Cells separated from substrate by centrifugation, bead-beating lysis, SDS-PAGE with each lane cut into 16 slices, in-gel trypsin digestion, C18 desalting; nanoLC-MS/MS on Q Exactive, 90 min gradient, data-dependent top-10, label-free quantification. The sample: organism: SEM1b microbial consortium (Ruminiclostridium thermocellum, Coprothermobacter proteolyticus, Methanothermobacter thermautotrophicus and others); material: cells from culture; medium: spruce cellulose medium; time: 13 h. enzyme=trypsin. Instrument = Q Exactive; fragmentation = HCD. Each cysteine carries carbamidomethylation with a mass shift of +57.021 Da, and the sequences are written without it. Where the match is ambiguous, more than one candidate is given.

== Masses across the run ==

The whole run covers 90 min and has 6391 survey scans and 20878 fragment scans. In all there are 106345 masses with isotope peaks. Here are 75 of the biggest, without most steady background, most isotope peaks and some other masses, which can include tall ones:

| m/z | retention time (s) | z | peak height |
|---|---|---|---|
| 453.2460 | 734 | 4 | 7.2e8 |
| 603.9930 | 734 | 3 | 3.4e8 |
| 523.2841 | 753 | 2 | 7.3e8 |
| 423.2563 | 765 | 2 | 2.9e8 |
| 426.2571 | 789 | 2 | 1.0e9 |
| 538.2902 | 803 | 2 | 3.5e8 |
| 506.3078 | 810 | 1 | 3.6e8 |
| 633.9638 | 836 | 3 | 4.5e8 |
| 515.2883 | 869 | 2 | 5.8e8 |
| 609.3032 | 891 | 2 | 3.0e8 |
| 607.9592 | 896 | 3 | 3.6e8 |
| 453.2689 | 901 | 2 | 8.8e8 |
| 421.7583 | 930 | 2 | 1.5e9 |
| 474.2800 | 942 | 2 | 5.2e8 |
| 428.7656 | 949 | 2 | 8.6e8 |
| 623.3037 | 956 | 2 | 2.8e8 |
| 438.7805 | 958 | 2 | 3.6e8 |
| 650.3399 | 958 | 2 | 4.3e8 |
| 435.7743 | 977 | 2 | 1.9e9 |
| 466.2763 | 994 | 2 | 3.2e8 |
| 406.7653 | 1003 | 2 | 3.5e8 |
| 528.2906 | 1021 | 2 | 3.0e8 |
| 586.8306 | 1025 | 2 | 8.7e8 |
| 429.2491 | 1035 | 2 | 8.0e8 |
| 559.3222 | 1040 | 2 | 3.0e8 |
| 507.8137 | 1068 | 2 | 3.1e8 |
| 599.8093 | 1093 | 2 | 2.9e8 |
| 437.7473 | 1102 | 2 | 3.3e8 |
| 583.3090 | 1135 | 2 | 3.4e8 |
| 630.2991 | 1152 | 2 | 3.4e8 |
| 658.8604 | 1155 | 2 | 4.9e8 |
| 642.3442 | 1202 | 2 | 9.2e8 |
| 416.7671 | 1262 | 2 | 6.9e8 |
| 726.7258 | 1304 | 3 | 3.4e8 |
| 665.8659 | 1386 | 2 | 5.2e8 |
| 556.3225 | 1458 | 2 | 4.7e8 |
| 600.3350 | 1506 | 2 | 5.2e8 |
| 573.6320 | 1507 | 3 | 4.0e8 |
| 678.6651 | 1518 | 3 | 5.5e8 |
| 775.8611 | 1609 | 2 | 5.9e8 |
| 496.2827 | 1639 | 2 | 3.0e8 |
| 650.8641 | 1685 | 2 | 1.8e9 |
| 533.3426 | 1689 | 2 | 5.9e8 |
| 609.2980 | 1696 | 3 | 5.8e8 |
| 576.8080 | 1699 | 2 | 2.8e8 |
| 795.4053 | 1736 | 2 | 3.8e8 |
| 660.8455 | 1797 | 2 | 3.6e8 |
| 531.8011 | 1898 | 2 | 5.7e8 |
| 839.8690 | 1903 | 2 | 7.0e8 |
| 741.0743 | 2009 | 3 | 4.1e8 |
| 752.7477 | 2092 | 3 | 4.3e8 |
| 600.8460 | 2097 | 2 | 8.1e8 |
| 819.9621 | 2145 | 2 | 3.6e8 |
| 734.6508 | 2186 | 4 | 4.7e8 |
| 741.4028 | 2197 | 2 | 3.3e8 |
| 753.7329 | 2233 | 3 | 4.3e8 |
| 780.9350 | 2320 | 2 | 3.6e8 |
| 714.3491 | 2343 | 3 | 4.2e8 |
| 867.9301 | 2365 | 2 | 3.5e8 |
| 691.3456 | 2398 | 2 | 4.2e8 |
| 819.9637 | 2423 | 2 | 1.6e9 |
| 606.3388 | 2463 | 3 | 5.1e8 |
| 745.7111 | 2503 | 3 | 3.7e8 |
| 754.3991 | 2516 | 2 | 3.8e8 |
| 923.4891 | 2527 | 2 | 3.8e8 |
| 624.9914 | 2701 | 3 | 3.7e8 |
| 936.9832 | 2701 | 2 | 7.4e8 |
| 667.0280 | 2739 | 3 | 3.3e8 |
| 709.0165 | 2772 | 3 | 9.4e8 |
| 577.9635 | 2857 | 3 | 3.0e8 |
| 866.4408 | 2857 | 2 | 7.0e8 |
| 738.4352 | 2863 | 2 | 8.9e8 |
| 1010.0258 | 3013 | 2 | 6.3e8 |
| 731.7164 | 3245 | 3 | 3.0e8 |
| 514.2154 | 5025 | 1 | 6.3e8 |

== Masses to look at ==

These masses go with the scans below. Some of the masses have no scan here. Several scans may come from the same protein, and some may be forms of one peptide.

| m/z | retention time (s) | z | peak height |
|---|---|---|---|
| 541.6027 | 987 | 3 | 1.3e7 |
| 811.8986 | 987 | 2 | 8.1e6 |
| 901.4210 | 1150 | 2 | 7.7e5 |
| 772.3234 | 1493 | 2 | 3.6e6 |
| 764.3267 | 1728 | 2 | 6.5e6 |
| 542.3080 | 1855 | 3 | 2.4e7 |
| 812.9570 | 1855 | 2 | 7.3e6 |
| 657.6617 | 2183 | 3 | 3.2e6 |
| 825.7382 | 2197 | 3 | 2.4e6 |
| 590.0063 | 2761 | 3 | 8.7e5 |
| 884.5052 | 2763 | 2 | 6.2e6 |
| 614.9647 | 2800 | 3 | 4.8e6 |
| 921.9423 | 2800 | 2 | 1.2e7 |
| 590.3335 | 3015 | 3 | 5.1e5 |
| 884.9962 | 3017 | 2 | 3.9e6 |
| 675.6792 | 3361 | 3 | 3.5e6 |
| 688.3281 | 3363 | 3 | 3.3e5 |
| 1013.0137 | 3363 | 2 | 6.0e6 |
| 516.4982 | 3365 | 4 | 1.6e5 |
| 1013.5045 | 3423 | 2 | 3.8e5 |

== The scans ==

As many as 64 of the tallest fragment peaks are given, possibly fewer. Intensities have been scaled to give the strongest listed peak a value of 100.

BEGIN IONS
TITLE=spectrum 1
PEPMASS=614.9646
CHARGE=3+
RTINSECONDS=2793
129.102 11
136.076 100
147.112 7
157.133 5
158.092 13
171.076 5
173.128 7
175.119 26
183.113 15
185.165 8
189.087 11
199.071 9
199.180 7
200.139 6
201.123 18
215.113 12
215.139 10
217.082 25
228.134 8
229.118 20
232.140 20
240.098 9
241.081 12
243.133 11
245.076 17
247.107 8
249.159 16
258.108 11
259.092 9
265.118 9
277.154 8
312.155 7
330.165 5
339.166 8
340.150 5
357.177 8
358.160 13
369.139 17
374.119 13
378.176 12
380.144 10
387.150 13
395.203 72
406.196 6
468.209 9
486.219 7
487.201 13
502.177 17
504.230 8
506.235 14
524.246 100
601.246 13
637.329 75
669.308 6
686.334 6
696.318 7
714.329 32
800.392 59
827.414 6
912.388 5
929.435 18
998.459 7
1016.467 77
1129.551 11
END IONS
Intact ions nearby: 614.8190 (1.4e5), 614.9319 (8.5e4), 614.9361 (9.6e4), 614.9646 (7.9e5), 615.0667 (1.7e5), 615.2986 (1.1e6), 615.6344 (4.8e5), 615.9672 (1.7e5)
Fragment annotation: 175.119 y1, 232.140 y2, 395.203 y3, 524.246 y4, 637.329 y5, 800.392 y6, 929.435 y7, 1016.467 y8, 1129.551 y9, 229.118 b2, 358.160 b3, 487.201 b4, 714.329 b6, 827.414 b7, 158.092 y1-17, 215.113 y2-17, 378.176 y3-17, 506.235 y4-18, 998.459 y8-18, 340.150 b3-18, 696.318 b6-18, 201.123 a2, 330.165 a3, 686.334 a6, 189.087 int. SE-28, 199.071 int. SE-18, 200.139 int. QV-28, 215.139 int. LE-28, 217.082 int. SE, 228.134 int. QV, 240.098 int. EQ-18, 241.081 int. EE-18, 243.133 int. LE, 245.076 int. DE, 249.159 int. YL-28, 258.108 int. EQ, 259.092 int. EE, 277.154 int. YL, 339.166 int. EQV-18, 357.177 int. EQV, 369.139 int. EEQ-18, 374.119 int. DEE, 380.144 int. SEY, 387.150 int. EEQ, 406.196 int. EYL, 486.219 int. EEQV, 502.177 int. DEEQ, 136.076 Y immonium
Sequence: LDEEQVISEYLEYGR - secure, 99%
Protein: Adenylosuccinate synthetase (purA, A3DK09, Acetivibrio thermocellus)

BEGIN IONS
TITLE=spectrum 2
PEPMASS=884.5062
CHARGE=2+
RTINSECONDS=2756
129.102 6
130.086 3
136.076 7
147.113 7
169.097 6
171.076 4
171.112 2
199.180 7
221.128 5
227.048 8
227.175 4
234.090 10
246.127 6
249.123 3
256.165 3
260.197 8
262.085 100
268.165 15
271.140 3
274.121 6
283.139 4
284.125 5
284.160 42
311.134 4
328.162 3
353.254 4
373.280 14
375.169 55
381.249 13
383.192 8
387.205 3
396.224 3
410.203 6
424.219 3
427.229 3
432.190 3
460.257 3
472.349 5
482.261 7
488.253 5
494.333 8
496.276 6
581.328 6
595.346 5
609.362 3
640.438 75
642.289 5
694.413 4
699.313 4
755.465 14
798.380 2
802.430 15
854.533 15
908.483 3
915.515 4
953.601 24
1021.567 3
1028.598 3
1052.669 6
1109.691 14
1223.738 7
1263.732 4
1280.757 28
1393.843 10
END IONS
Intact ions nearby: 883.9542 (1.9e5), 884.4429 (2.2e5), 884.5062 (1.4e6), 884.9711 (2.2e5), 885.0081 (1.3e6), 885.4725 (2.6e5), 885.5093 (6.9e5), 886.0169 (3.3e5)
Fragment annotation: 147.113 y1, 260.197 y2, 373.280 y3, 472.349 y4, 640.438 y6, 755.465 y7, 854.533 y8, 953.601 y9, 1052.669 y10, 1109.691 y11, 1223.738 y12, 1280.757 y13, 1393.843 y14, 262.085 b2, 375.169 b3, 488.253 b4, 129.102 y1-18, 130.086 y1-17, 1263.732 y13-17, 642.289 b6-17, 699.313 b7-17, 798.380 b8-17, 234.090 a2, 460.257 a4, 169.097 int. PA, 171.112 int. IG, 199.180 int. II-28, 227.175 int. II, 246.127 int. CI-28, 256.165 int. GVV, 268.165 int. PAV, 271.140 int. NGV, 274.121 int. CI, 284.125 int. DPA, 328.162 int. GNGV, 381.249 int. PAVL, 383.192 int. VDPA, 387.205 int. CII, 494.333 int. PAVLL
Sequence: TCIIGNGVVVDPAVLLK - secure, 99%
Protein: Adenylosuccinate synthetase (purA, A3DK09, Acetivibrio thermocellus)

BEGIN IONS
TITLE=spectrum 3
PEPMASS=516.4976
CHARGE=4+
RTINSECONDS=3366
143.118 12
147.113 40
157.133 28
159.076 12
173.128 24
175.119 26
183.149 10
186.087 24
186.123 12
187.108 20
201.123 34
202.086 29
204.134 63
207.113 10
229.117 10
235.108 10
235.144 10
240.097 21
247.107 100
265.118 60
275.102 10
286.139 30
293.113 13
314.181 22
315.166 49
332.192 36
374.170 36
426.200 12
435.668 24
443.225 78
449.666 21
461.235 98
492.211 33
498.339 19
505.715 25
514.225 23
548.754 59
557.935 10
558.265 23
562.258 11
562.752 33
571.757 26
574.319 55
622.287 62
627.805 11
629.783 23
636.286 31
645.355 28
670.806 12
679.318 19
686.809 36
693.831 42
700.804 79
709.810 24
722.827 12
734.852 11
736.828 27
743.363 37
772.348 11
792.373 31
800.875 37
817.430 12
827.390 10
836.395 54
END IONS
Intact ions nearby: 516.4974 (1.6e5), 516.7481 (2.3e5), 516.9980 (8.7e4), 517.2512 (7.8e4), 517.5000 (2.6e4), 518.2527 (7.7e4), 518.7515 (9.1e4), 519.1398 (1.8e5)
Fragment annotation: 147.113 y1, 204.134 y2, 332.192 y3, 461.235 y4, 574.319 y5, 645.355 y6, 693.831 y12^2, 743.363 y13^2, 800.875 y14^2, 836.395 y15^2, 293.113 b2, 186.123 y2-18, 187.108 y2-17, 314.181 y3-18, 315.166 y3-17, 443.225 y4-18, 627.805 y11-18^2, 734.852 y13-17^2, 792.373 y14-17^2, 827.390 y15-18^2, 275.102 b2-18, 374.170 b3-18, 265.118 a2, 173.128 int. SI-28, 186.087 int. QG, 201.123 int. SI, 286.139 int. VAD
Sequence: EYVADVNSIIFEAIEQGK, carrying a calcium ion in place of two protons (+37.947 Da) at an undetermined site - probable, 90%
Protein: Adenylosuccinate synthetase (purA, A3DK09, Acetivibrio thermocellus)

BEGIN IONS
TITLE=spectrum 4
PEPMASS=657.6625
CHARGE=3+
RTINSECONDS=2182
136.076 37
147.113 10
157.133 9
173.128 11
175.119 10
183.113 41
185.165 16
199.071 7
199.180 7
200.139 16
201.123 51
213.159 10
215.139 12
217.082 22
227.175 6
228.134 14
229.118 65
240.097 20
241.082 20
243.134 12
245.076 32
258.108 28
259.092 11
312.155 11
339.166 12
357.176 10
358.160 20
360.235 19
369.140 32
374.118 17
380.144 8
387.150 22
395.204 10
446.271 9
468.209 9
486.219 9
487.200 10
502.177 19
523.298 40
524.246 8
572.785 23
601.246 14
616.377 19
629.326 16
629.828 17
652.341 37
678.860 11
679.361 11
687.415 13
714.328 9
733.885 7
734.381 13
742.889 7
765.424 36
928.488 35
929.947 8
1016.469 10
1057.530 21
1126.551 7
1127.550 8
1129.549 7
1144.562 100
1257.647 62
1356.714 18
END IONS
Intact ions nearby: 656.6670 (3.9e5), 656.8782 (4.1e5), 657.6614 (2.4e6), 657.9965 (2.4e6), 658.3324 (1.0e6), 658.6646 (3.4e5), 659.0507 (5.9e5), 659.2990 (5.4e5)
Compared with scan 1, the neutral mass is about 128.09 Da heavier. The peaks in common include scan 1's b2, b3, b4 and b6. Moved by the same mass: that scan's y2 to 360.235 (y3 here), y3 to 523.298 (y4 here), y4 to 652.341 (y5 here), y5 to 765.424 (y6 here), y6 to 928.488 (y7 here).
Fragment annotation: 147.113 y1, 360.235 y3, 523.298 y4, 652.341 y5, 765.424 y6, 928.488 y7, 1057.530 y8, 1144.562 y9, 572.785 y9^2, 1257.647 y10, 629.326 y10^2, 1356.714 y11, 678.860 y11^2, 742.889 y12^2, 229.118 b2, 358.160 b3, 487.200 b4, 714.328 b6, 1126.551 y9-18, 733.885 y12-18^2, 734.381 y12-17^2, 201.123 a2, 185.165 int. VI-28, 199.071 int. SE-18, 200.139 int. QV-28, 213.159 int. VI, 215.139 int. LE-28, 217.082 int. SE, 228.134 int. QV, 240.097 int. EQ-18, 241.082 int. EE-18, 243.134 int. LE, 245.076 int. DE, 258.108 int. EQ, 259.092 int. EE, 339.166 int. EQV-18, 357.176 int. EQV, 369.140 int. EEQ-18, 374.118 int. DEE, 380.144 int. SEY, 387.150 int. EEQ, 486.219 int. EEQV, 502.177 int. DEEQ, 136.076 Y immonium, 629.828 y10^2+i, 679.361 y11^2+i, 1127.550 y9-18+i
Sequence: LDEEQVISEYLEYGRK - secure, 99%
Protein: Adenylosuccinate synthetase (purA, A3DK09, Acetivibrio thermocellus)

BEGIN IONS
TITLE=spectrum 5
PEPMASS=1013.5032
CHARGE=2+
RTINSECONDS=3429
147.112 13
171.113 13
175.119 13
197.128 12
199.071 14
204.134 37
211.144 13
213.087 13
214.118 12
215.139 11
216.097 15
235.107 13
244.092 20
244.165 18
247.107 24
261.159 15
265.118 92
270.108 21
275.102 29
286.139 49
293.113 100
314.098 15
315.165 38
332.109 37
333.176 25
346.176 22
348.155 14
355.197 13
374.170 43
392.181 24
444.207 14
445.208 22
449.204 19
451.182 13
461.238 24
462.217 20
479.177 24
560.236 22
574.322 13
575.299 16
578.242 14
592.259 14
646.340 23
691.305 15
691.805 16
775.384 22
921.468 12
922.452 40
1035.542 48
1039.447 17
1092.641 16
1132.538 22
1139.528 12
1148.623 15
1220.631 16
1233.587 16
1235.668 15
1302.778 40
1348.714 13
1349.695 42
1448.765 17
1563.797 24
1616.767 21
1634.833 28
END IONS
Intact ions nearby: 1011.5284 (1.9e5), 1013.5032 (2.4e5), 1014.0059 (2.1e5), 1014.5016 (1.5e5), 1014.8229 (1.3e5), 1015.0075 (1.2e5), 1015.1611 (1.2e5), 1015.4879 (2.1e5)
Relative to scan 3, the neutral mass is about 36.97 Da lighter. Shared peaks include that scan's b2, y1 and y2.
Fragment annotation: 147.112 y1, 204.134 y2, 333.176 y3, 462.217 y4, 575.299 y5, 646.340 y6, 775.384 y7, 922.452 y8, 1035.542 y9, 1148.623 y10, 1349.695 y12, 1448.765 y13, 1563.797 y14, 1634.833 y15, 293.113 b2, 392.181 b3, 578.242 b5, 315.165 y3-18, 444.207 y4-18, 275.102 b2-18, 374.170 b3-18, 445.208 b4-18, 560.236 b5-18, 265.118 a2, 171.113 int. VA, 214.118 int. VN, 261.159 int. IF, 286.139 int. VAD, 348.155 int. FEA, 449.204 int. YVAD, 461.238 int. IFEA
Sequence: EYVADVNSIIFEAIEQ(deam)GK - secure, 99%
Protein: Adenylosuccinate synthetase (purA, A3DK09, Acetivibrio thermocellus)

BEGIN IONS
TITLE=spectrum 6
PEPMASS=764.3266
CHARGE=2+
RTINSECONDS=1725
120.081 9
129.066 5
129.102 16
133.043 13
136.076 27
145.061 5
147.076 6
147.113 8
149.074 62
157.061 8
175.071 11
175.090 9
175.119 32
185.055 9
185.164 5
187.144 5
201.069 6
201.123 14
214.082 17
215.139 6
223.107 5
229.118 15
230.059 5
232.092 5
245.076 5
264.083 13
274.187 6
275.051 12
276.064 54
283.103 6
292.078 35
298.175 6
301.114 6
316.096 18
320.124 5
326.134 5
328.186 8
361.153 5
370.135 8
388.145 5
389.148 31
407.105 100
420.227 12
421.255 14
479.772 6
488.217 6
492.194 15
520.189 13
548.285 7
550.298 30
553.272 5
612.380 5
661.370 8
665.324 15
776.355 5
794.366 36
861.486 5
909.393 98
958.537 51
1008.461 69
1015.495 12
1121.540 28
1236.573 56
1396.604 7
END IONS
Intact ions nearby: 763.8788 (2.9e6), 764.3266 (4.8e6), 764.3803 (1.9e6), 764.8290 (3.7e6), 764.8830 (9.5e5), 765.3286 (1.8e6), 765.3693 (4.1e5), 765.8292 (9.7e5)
Fragment annotation: 175.119 y1, 274.187 y2, 421.255 y3, 550.298 y4, 665.324 y5, 794.366 y6, 909.393 y7, 1008.461 y8, 1121.540 y9, 1236.573 y10, 1396.604 y11, 292.078 b2, 407.105 b3, 520.189 b4, 776.355 y6-18, 264.083 a2, 492.194 a4, 201.123 int. DL-28, 229.118 int. DL, 245.076 int. DE, 276.064 int. CD, 328.186 int. DLV, 389.148 int. CDL, 488.217 int. CDLV, 120.081 F immonium, 133.043 C(cam) immonium
Sequence: MCDLVDEDEFVR - secure, 99%
Protein: Adenylosuccinate synthetase (purA, A3DK09, Acetivibrio thermocellus)
Further peaks fit a co-eluting peptide: SSGSSYPSLLQCLK (2+, m/z 763.88): 147.113 y1, 175.071 b2, 232.092 b3, 420.227 y3, 548.285 y4, 661.370 y5, 861.486 y7, 958.537 y8

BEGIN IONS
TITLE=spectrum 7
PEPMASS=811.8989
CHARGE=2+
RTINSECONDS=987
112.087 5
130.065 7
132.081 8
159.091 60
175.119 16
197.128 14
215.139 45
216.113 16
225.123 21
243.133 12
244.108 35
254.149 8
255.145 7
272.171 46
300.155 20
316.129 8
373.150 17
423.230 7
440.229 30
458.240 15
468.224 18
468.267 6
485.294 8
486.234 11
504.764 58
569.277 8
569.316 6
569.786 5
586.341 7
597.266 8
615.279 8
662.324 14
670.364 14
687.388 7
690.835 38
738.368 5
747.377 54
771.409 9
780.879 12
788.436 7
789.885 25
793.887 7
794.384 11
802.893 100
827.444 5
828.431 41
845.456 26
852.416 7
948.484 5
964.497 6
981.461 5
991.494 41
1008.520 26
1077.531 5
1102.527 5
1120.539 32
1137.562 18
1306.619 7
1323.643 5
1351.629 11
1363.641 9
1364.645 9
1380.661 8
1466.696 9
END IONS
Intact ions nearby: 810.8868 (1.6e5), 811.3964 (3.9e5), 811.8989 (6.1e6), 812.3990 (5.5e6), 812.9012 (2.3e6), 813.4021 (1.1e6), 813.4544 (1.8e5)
Fragment annotation: 175.119 y1, 272.171 y2, 485.294 y4, 586.341 y5, 687.388 y6, 788.436 y7, 845.456 y8, 423.230 y8^2, 1008.520 y9, 504.764 y9^2, 1137.562 y10, 1323.643 y11, 662.324 y11^2, 1380.661 y12, 690.835 y12^2, 747.377 y13^2, 243.133 b2, 300.155 b3, 486.234 b4, 615.279 b5, 1351.629 b12, 255.145 y2-17, 468.267 y4-17, 569.316 y5-17, 670.364 y6-17, 771.409 y7-17, 827.444 y8-18, 828.431 y8-17, 991.494 y9-17, 1120.539 y10-17, 1306.619 y11-17, 1363.641 y12-17, 738.368 y13-18^2, 225.123 b2-18, 468.224 b4-18, 597.266 b5-18, 215.139 a2, 458.240 a4, 802.893 precursor-18^2, 216.113 int. GW-28, 244.108 int. GW, 316.129 int. WE, 373.150 int. GWE, 112.087 R-17 immonium, 159.091 W immonium, 1364.645 y12-17+i
Sequence: ELGWEYGTTTGRPR - secure, 99%
Protein: Adenylosuccinate synthetase (purA, A3DK09, Acetivibrio thermocellus)

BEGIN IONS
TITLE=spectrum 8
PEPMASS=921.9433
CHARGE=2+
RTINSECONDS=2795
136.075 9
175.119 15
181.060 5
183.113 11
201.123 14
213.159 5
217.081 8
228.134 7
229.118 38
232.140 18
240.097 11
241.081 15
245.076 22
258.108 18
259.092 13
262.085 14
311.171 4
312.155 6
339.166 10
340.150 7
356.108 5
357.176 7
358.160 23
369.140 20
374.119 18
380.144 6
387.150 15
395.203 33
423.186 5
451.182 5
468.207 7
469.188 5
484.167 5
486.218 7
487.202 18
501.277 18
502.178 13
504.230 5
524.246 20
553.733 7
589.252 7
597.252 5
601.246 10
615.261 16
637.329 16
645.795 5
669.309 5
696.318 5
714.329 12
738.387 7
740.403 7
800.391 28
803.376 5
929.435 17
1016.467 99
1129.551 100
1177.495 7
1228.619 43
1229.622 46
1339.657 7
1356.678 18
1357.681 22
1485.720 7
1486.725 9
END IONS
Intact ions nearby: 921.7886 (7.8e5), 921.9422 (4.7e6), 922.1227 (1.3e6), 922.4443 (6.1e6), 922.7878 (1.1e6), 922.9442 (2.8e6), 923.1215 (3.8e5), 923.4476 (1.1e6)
The same neutral mass as scan 1, in a different charge state and at about the same time. Shared peaks include scan 1's y2, y3, y4, y5, y6, y7, y8 and y9.
Fragment annotation: 175.119 y1, 232.140 y2, 395.203 y3, 524.246 y4, 637.329 y5, 800.391 y6, 929.435 y7, 1016.467 y8, 1129.551 y9, 1228.619 y10, 1356.678 y11, 1485.720 y12, 229.118 b2, 358.160 b3, 487.202 b4, 615.261 b5, 714.329 b6, 1339.657 y11-17, 340.150 b3-18, 469.188 b4-18, 597.252 b5-18, 696.318 b6-18, 201.123 a2, 213.159 int. VI, 217.081 int. SE, 228.134 int. QV, 240.097 int. EQ-18, 241.081 int. EE-18, 245.076 int. DE, 258.108 int. EQ, 259.092 int. EE, 339.166 int. EQV-18, 356.108 int. DEE-18, 357.176 int. EQV, 369.140 int. EEQ-18, 374.119 int. DEE, 380.144 int. SEY, 387.150 int. EEQ, 486.218 int. EEQV, 502.178 int. DEEQ, 136.075 Y immonium, 1229.622 y10+i, 1357.681 y11+i, 1486.725 y12+i
Sequence: LDEEQVISEYLEYGR - secure, 99%
Protein: Adenylosuccinate synthetase (purA, A3DK09, Acetivibrio thermocellus)

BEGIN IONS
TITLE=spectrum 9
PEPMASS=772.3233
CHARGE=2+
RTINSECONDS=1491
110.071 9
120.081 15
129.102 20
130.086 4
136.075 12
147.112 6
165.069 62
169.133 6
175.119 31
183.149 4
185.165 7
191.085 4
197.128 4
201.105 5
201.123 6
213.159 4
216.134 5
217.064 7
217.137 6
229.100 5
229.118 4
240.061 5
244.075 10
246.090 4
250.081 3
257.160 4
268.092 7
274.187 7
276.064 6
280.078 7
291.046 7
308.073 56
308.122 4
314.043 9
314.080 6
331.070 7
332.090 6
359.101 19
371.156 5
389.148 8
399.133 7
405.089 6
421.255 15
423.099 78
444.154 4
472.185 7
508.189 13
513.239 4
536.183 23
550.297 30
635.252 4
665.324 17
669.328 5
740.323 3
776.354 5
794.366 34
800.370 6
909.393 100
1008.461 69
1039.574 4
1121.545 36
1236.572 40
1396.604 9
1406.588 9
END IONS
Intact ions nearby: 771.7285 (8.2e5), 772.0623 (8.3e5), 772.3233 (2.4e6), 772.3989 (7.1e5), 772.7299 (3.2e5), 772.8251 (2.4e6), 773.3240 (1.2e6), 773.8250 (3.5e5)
Compared with scan 6, the neutral mass is about 15.99 Da heavier. Shared peaks include that scan's y4, y5, y6, y7, y8, y9, y10 and y11. Shifted by that mass: that scan's b2 to 308.073, b3 to 423.099, b4 to 536.183.
Fragment annotation: 175.119 y1, 274.187 y2, 421.255 y3, 550.297 y4, 665.324 y5, 794.366 y6, 909.393 y7, 1008.461 y8, 1121.545 y9, 1236.572 y10, 1396.604 y11, 308.073 b2, 423.099 b3, 536.183 b4, 635.252 b5, 257.160 y2-17, 776.354 y6-18, 244.075 b2-64, 359.101 b3-64, 405.089 b3-18, 472.185 b4-64, 280.078 a2, 508.189 a4, 740.323 precursor-64^2, 185.165 int. LV-28, 201.123 int. DL-28, 213.159 int. LV, 229.118 int. DL, 276.064 int. CD, 389.148 int. CDL, 120.081 F immonium
Sequence: M(ox)CDLVDEDEFVR - secure, 99%
Protein: Adenylosuccinate synthetase (purA, A3DK09, Acetivibrio thermocellus)
Further peaks fit a co-eluting peptide: KVVISAPSADAPMFVMGVNHDK (3+, m/z 771.73): 147.112 y1, 513.239 y4, 669.328 y6, 800.370 y7, 1039.574 b11

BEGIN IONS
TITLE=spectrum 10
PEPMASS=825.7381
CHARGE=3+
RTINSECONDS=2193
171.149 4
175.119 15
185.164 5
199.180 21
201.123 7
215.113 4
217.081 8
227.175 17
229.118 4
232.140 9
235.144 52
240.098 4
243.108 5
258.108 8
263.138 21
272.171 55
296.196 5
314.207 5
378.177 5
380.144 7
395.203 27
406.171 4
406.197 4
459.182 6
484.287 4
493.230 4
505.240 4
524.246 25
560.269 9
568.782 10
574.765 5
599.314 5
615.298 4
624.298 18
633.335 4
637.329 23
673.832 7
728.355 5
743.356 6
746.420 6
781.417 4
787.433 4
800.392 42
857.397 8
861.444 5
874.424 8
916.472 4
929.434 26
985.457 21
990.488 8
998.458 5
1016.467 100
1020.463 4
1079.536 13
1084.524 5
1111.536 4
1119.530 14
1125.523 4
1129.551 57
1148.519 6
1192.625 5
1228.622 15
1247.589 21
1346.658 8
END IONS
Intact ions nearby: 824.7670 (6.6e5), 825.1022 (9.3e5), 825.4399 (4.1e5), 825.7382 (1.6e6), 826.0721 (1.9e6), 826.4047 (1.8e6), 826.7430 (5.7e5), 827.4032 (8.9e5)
Relative to scan 8, the neutral mass is about 632.32 Da heavier. Shared peaks include scan 8's y3, y4, y5, y6, y7, y8, y9 and y10. Moved by the same mass: scan 8's b2 to 861.444 (b8 here), b3 to 990.488 (b9 here), b4 to 1119.530 (b10 here), b5 to 1247.589 (b11 here), b6 to 1346.658 (b12 here).
Fragment annotation: 175.119 y1, 232.140 y2, 395.203 y3, 524.246 y4, 637.329 y5, 800.392 y6, 929.434 y7, 1016.467 y8, 1129.551 y9, 1228.622 y10, 263.138 b2, 505.240 b5, 633.335 b6, 746.420 b7, 861.444 b8, 990.488 b9, 1119.530 b10, 560.269 b10^2, 1247.589 b11, 624.298 b11^2, 1346.658 b12, 673.832 b12^2, 215.113 y2-17, 378.177 y3-17, 998.458 y8-18, 1111.536 y9-18, 615.298 b11-18^2, 235.144 a2, 201.123 int. IS, 217.081 int. SE, 229.118 int. LD, 240.098 int. EQ-18, 243.108 int. GGQ, 258.108 int. EQ, 380.144 int. SEY, 406.171 int. YGGQ, 406.197 int. EYL, 493.230 int. ISEY
Sequence: VYGGQKLDEEQVISEYLEYGR - secure, 99%
Protein: Adenylosuccinate synthetase (purA, A3DK09, Acetivibrio thermocellus)

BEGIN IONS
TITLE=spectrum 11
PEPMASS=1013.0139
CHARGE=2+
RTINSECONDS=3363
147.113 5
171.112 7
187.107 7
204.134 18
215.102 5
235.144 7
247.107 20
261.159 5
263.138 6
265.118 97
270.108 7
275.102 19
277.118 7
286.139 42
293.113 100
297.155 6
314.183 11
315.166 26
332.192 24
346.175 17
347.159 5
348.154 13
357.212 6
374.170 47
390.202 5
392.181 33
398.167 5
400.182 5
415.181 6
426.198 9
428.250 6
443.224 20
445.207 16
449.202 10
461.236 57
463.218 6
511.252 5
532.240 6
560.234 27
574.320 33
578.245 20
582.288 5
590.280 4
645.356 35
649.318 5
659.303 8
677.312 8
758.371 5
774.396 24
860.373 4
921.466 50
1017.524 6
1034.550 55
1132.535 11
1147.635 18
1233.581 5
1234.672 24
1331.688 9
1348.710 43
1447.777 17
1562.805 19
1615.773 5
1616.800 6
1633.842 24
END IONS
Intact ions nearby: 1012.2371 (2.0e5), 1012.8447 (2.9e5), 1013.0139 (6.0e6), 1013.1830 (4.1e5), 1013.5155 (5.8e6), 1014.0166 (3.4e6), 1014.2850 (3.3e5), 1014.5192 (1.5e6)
Relative to scan 5, this peptide measures about 0.98 Da lighter. The peaks in common include that scan's b2, b3, b5, y1 and y2. Moved by the same mass: that scan's y3 to 332.192, y4 to 461.236, y5 to 574.320, y6 to 645.356, y7 to 774.396.
Fragment annotation: 147.113 y1, 204.134 y2, 332.192 y3, 461.236 y4, 574.320 y5, 645.356 y6, 774.396 y7, 921.466 y8, 1034.550 y9, 1147.635 y10, 1234.672 y11, 1348.710 y12, 1447.777 y13, 1562.805 y14, 1633.842 y15, 293.113 b2, 392.181 b3, 463.218 b4, 578.245 b5, 677.312 b6, 187.107 y2-17, 314.183 y3-18, 315.166 y3-17, 443.224 y4-18, 1017.524 y9-17, 1331.688 y12-17, 275.102 b2-18, 374.170 b3-18, 445.207 b4-18, 560.234 b5-18, 659.303 b6-18, 860.373 b8-18, 265.118 a2, 649.318 a6, 171.112 int. VA, 215.102 int. DV, 235.144 int. YV-28, 261.159 int. IF, 263.138 int. YV, 277.118 int. FE, 286.139 int. VAD, 348.154 int. FEA, 390.202 int. IFE, 400.182 int. ADVN, 428.250 int. NSII, 449.202 int. YVAD
Sequence: EYVADVNSIIFEAIEQGK - secure, 99%
Protein: Adenylosuccinate synthetase (purA, A3DK09, Acetivibrio thermocellus)

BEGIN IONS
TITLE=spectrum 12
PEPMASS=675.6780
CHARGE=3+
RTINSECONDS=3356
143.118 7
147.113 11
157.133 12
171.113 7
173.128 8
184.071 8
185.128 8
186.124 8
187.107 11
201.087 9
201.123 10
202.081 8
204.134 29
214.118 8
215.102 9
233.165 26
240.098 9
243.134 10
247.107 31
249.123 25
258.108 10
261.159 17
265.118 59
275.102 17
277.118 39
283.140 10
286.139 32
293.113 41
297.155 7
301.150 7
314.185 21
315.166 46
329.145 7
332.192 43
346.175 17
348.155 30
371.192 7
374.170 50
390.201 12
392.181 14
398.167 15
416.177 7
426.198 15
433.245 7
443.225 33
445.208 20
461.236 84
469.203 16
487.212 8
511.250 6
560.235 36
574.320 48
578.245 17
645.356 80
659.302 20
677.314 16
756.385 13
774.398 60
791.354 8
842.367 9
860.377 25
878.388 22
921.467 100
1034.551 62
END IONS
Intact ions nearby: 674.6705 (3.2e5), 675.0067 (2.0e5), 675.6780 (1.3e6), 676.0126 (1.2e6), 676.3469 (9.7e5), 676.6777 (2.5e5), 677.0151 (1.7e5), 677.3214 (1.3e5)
The same neutral mass as scan 11, at another charge and at about the same time. Recurring here: scan 11's y2, y3, y4, y5, y6, y7, y8 and y9.
Fragment annotation: 147.113 y1, 204.134 y2, 332.192 y3, 461.236 y4, 574.320 y5, 645.356 y6, 774.398 y7, 921.467 y8, 1034.551 y9, 293.113 b2, 392.181 b3, 578.245 b5, 677.314 b6, 791.354 b7, 878.388 b8, 186.124 y2-18, 187.107 y2-17, 314.185 y3-18, 315.166 y3-17, 443.225 y4-18, 756.385 y7-18, 275.102 b2-18, 374.170 b3-18, 445.208 b4-18, 560.235 b5-18, 659.302 b6-18, 860.377 b8-18, 265.118 a2, 143.118 int. VA-28, 157.133 int. AI-28, 171.113 int. VA, 173.128 int. SI-28, 184.071 int. NS-18, 185.128 int. AI, 201.087 int. EA, 201.123 int. SI, 202.081 int. NS, 214.118 int. VN, 215.102 int. DV, 233.165 int. IF-28, 240.098 int. EQ-18, 243.134 int. IE, 249.123 int. FE-28, 258.108 int. EQ, 261.159 int. IF, 277.118 int. FE, 283.140 int. VNS-18, 286.139 int. VAD, 301.150 int. VNS, 329.145 int. DVN, 348.155 int. FEA, 371.192 int. IEQ, 390.201 int. IFE, 416.177 int. DVNS
Sequence: EYVADVNSIIFEAIEQGK - secure, 99%
Protein: Adenylosuccinate synthetase (purA, A3DK09, Acetivibrio thermocellus)

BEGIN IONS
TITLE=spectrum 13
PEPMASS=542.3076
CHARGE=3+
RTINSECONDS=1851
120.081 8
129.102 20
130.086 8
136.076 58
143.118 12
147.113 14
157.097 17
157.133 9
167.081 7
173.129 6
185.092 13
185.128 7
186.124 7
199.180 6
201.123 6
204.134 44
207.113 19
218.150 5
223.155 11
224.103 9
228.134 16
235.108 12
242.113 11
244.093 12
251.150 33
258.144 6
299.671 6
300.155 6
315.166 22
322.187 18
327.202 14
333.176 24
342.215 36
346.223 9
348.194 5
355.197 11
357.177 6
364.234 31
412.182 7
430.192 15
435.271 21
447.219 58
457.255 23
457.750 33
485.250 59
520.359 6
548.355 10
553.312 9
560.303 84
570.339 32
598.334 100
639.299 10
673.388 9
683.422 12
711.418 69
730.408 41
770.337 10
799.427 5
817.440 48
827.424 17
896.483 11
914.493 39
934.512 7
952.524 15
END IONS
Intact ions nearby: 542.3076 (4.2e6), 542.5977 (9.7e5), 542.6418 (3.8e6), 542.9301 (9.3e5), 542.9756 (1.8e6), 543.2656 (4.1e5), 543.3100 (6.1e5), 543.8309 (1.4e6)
Fragment annotation: 147.113 y1, 204.134 y2, 333.176 y3, 447.219 y4, 560.303 y5, 673.388 y6, 730.408 y7, 817.440 y8, 914.493 y9, 457.750 y9^2, 235.108 b2, 348.194 b3, 485.250 b4, 598.334 b5, 299.671 b5^2, 711.418 b6, 952.524 b9, 129.102 y1-18, 130.086 y1-17, 186.124 y2-18, 315.166 y3-18, 430.192 y4-17, 799.427 y8-18, 896.483 y9-18, 934.512 b9-18, 207.113 a2, 457.255 a4, 570.339 a5, 683.422 a6, 157.097 int. PS-28, 157.133 int. AL-28, 167.081 int. PS-18, 185.092 int. PS, 185.128 int. AL, 223.155 int. LH-28, 224.103 int. PSG-18, 228.134 int. LN, 242.113 int. PSG, 244.093 int. NE, 251.150 int. LH, 258.144 int. SGI, 322.187 int. ALH, 355.197 int. IPSG, 357.177 int. LNE, 364.234 int. LHL, 435.271 int. ALHL, 136.076 Y immonium
Sequence: YALHLIPSGILNEGK - secure, 99%
Protein: Adenylosuccinate synthetase (purA, A3DK09, Acetivibrio thermocellus)

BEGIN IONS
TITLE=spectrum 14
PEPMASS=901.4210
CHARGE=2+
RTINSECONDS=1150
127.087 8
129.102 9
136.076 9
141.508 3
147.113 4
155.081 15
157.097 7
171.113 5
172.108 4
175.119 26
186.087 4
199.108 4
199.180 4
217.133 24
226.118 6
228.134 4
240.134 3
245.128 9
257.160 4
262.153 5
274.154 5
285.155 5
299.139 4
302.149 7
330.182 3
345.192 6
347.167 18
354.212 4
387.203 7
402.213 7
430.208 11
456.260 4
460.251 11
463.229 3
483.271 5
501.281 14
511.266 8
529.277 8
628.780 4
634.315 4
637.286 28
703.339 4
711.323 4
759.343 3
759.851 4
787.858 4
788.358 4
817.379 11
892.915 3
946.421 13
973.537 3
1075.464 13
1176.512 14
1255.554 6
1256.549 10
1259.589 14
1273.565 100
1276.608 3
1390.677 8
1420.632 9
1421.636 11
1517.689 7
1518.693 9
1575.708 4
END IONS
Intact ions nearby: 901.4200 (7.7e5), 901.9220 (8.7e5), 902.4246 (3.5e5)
Fragment annotation: 175.119 y1, 347.167 y3, 460.251 y4, 703.339 y6, 817.379 y7, 946.421 y8, 1075.464 y9, 1176.512 y10, 1273.565 y11, 637.286 y11^2, 1420.632 y12, 1517.689 y13, 759.343 y13^2, 787.858 y14^2, 157.097 b2, 228.134 b3, 285.155 b4, 529.277 b6, 1255.554 y11-18, 1256.549 y11-17, 511.266 b6-18, 129.102 a2, 257.160 a4, 501.281 a6, 892.915 precursor-17^2, 127.087 int. GP-28, 155.081 int. GP, 171.113 int. IG, 186.087 int. GAG, 199.108 int. PT, 217.133 int. PF-28, 226.118 int. AGP, 245.128 int. PF, 302.149 int. GPF, 759.851 y13^2+i, 788.358 y14^2+i, 1421.636 y12+i, 1518.693 y13+i
Sequence: VGAGPFPTEQ(deam)NNEIGDR - probable, 95%
Protein: Adenylosuccinate synthetase (purA, A3DK09, Acetivibrio thermocellus)

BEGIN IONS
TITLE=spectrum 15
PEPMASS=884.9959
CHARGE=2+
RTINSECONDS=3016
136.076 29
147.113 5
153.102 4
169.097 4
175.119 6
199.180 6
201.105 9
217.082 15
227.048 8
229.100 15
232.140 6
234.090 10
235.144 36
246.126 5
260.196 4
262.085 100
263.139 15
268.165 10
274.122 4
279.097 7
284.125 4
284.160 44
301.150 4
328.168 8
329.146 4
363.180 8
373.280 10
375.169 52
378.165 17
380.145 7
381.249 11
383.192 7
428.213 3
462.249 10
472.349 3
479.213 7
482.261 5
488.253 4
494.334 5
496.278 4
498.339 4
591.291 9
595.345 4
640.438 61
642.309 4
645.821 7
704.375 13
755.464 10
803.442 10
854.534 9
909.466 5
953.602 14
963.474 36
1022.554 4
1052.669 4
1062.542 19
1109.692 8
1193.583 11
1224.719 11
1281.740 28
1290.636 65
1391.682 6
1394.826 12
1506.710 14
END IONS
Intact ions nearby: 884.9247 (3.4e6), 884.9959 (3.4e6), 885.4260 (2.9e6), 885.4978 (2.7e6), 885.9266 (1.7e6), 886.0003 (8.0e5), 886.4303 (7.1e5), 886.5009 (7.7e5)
Compared with scan 2, the neutral mass is about 0.98 Da heavier. The peaks in common include that scan's y3, y4, y6, y7, y8, y9, y10 and y11. Moved by the same mass: that scan's y12 to 1224.719, y13 to 1281.740, y14 to 1394.826.
Fragment annotation: 147.113 y1, 260.196 y2, 373.280 y3, 472.349 y4, 640.438 y6, 755.464 y7, 854.534 y8, 953.602 y9, 1052.669 y10, 1109.692 y11, 1224.719 y12, 1281.740 y13, 1394.826 y14, 262.085 b2, 375.169 b3, 488.253 b4, 234.090 a2, 268.165 int. PAV, 284.125 int. DPA, 329.146 int. GN(deam)GV, 381.249 int. PAVL, 383.192 int. VDPA, 494.334 int. PAVLL
Sequence: TCIIGN(deam)GVVVDPAVLLK - secure, 99%
Protein: Adenylosuccinate synthetase (purA, A3DK09, Acetivibrio thermocellus)

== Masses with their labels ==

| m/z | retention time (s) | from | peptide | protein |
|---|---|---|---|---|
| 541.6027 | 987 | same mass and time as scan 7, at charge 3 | ELGWEYGTTTGRPR | purA |
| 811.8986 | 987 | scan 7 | ELGWEYGTTTGRPR | purA |
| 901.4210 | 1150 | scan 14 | VGAGPFPTEQ(deam)NNEIGDR | purA |
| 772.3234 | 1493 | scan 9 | M(ox)CDLVDEDEFVR | purA |
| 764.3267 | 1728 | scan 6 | MCDLVDEDEFVR | purA |
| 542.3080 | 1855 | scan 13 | YALHLIPSGILNEGK | purA |
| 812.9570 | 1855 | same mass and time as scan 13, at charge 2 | YALHLIPSGILNEGK | purA |
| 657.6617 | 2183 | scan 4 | LDEEQVISEYLEYGRK | purA |
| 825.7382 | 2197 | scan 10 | VYGGQKLDEEQVISEYLEYGR | purA |
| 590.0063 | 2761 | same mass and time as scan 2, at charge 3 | TCIIGNGVVVDPAVLLK | purA |
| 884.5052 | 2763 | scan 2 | TCIIGNGVVVDPAVLLK | purA |
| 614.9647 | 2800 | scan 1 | LDEEQVISEYLEYGR | purA |
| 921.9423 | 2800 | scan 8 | LDEEQVISEYLEYGR | purA |
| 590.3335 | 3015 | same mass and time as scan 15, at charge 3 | TCIIGN(deam)GVVVDPAVLLK | purA |
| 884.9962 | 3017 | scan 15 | TCIIGN(deam)GVVVDPAVLLK | purA |
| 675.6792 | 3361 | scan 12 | EYVADVNSIIFEAIEQGK | purA |
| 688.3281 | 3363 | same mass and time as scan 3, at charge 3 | EYVADVNSIIFEAIEQGK, carrying a calcium ion in place of two protons (+37.947 Da) at an undetermined site | purA |
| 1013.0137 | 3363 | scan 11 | EYVADVNSIIFEAIEQGK | purA |
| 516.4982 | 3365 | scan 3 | EYVADVNSIIFEAIEQGK, carrying a calcium ion in place of two protons (+37.947 Da) at an undetermined site | purA |
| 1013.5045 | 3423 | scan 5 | EYVADVNSIIFEAIEQ(deam)GK | purA |

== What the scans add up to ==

- Scans 1, 2, 3, 4, 5, 6, 7, 8, 9, 10, 11, 12, 13, 14 and 15: 9 peptides of Adenylosuccinate synthetase (purA, A3DK09, Acetivibrio thermocellus). These scans cover residues 50-81, 147-158, 174-195, 198-215, 272-288 and 291-304 of its 424 residues.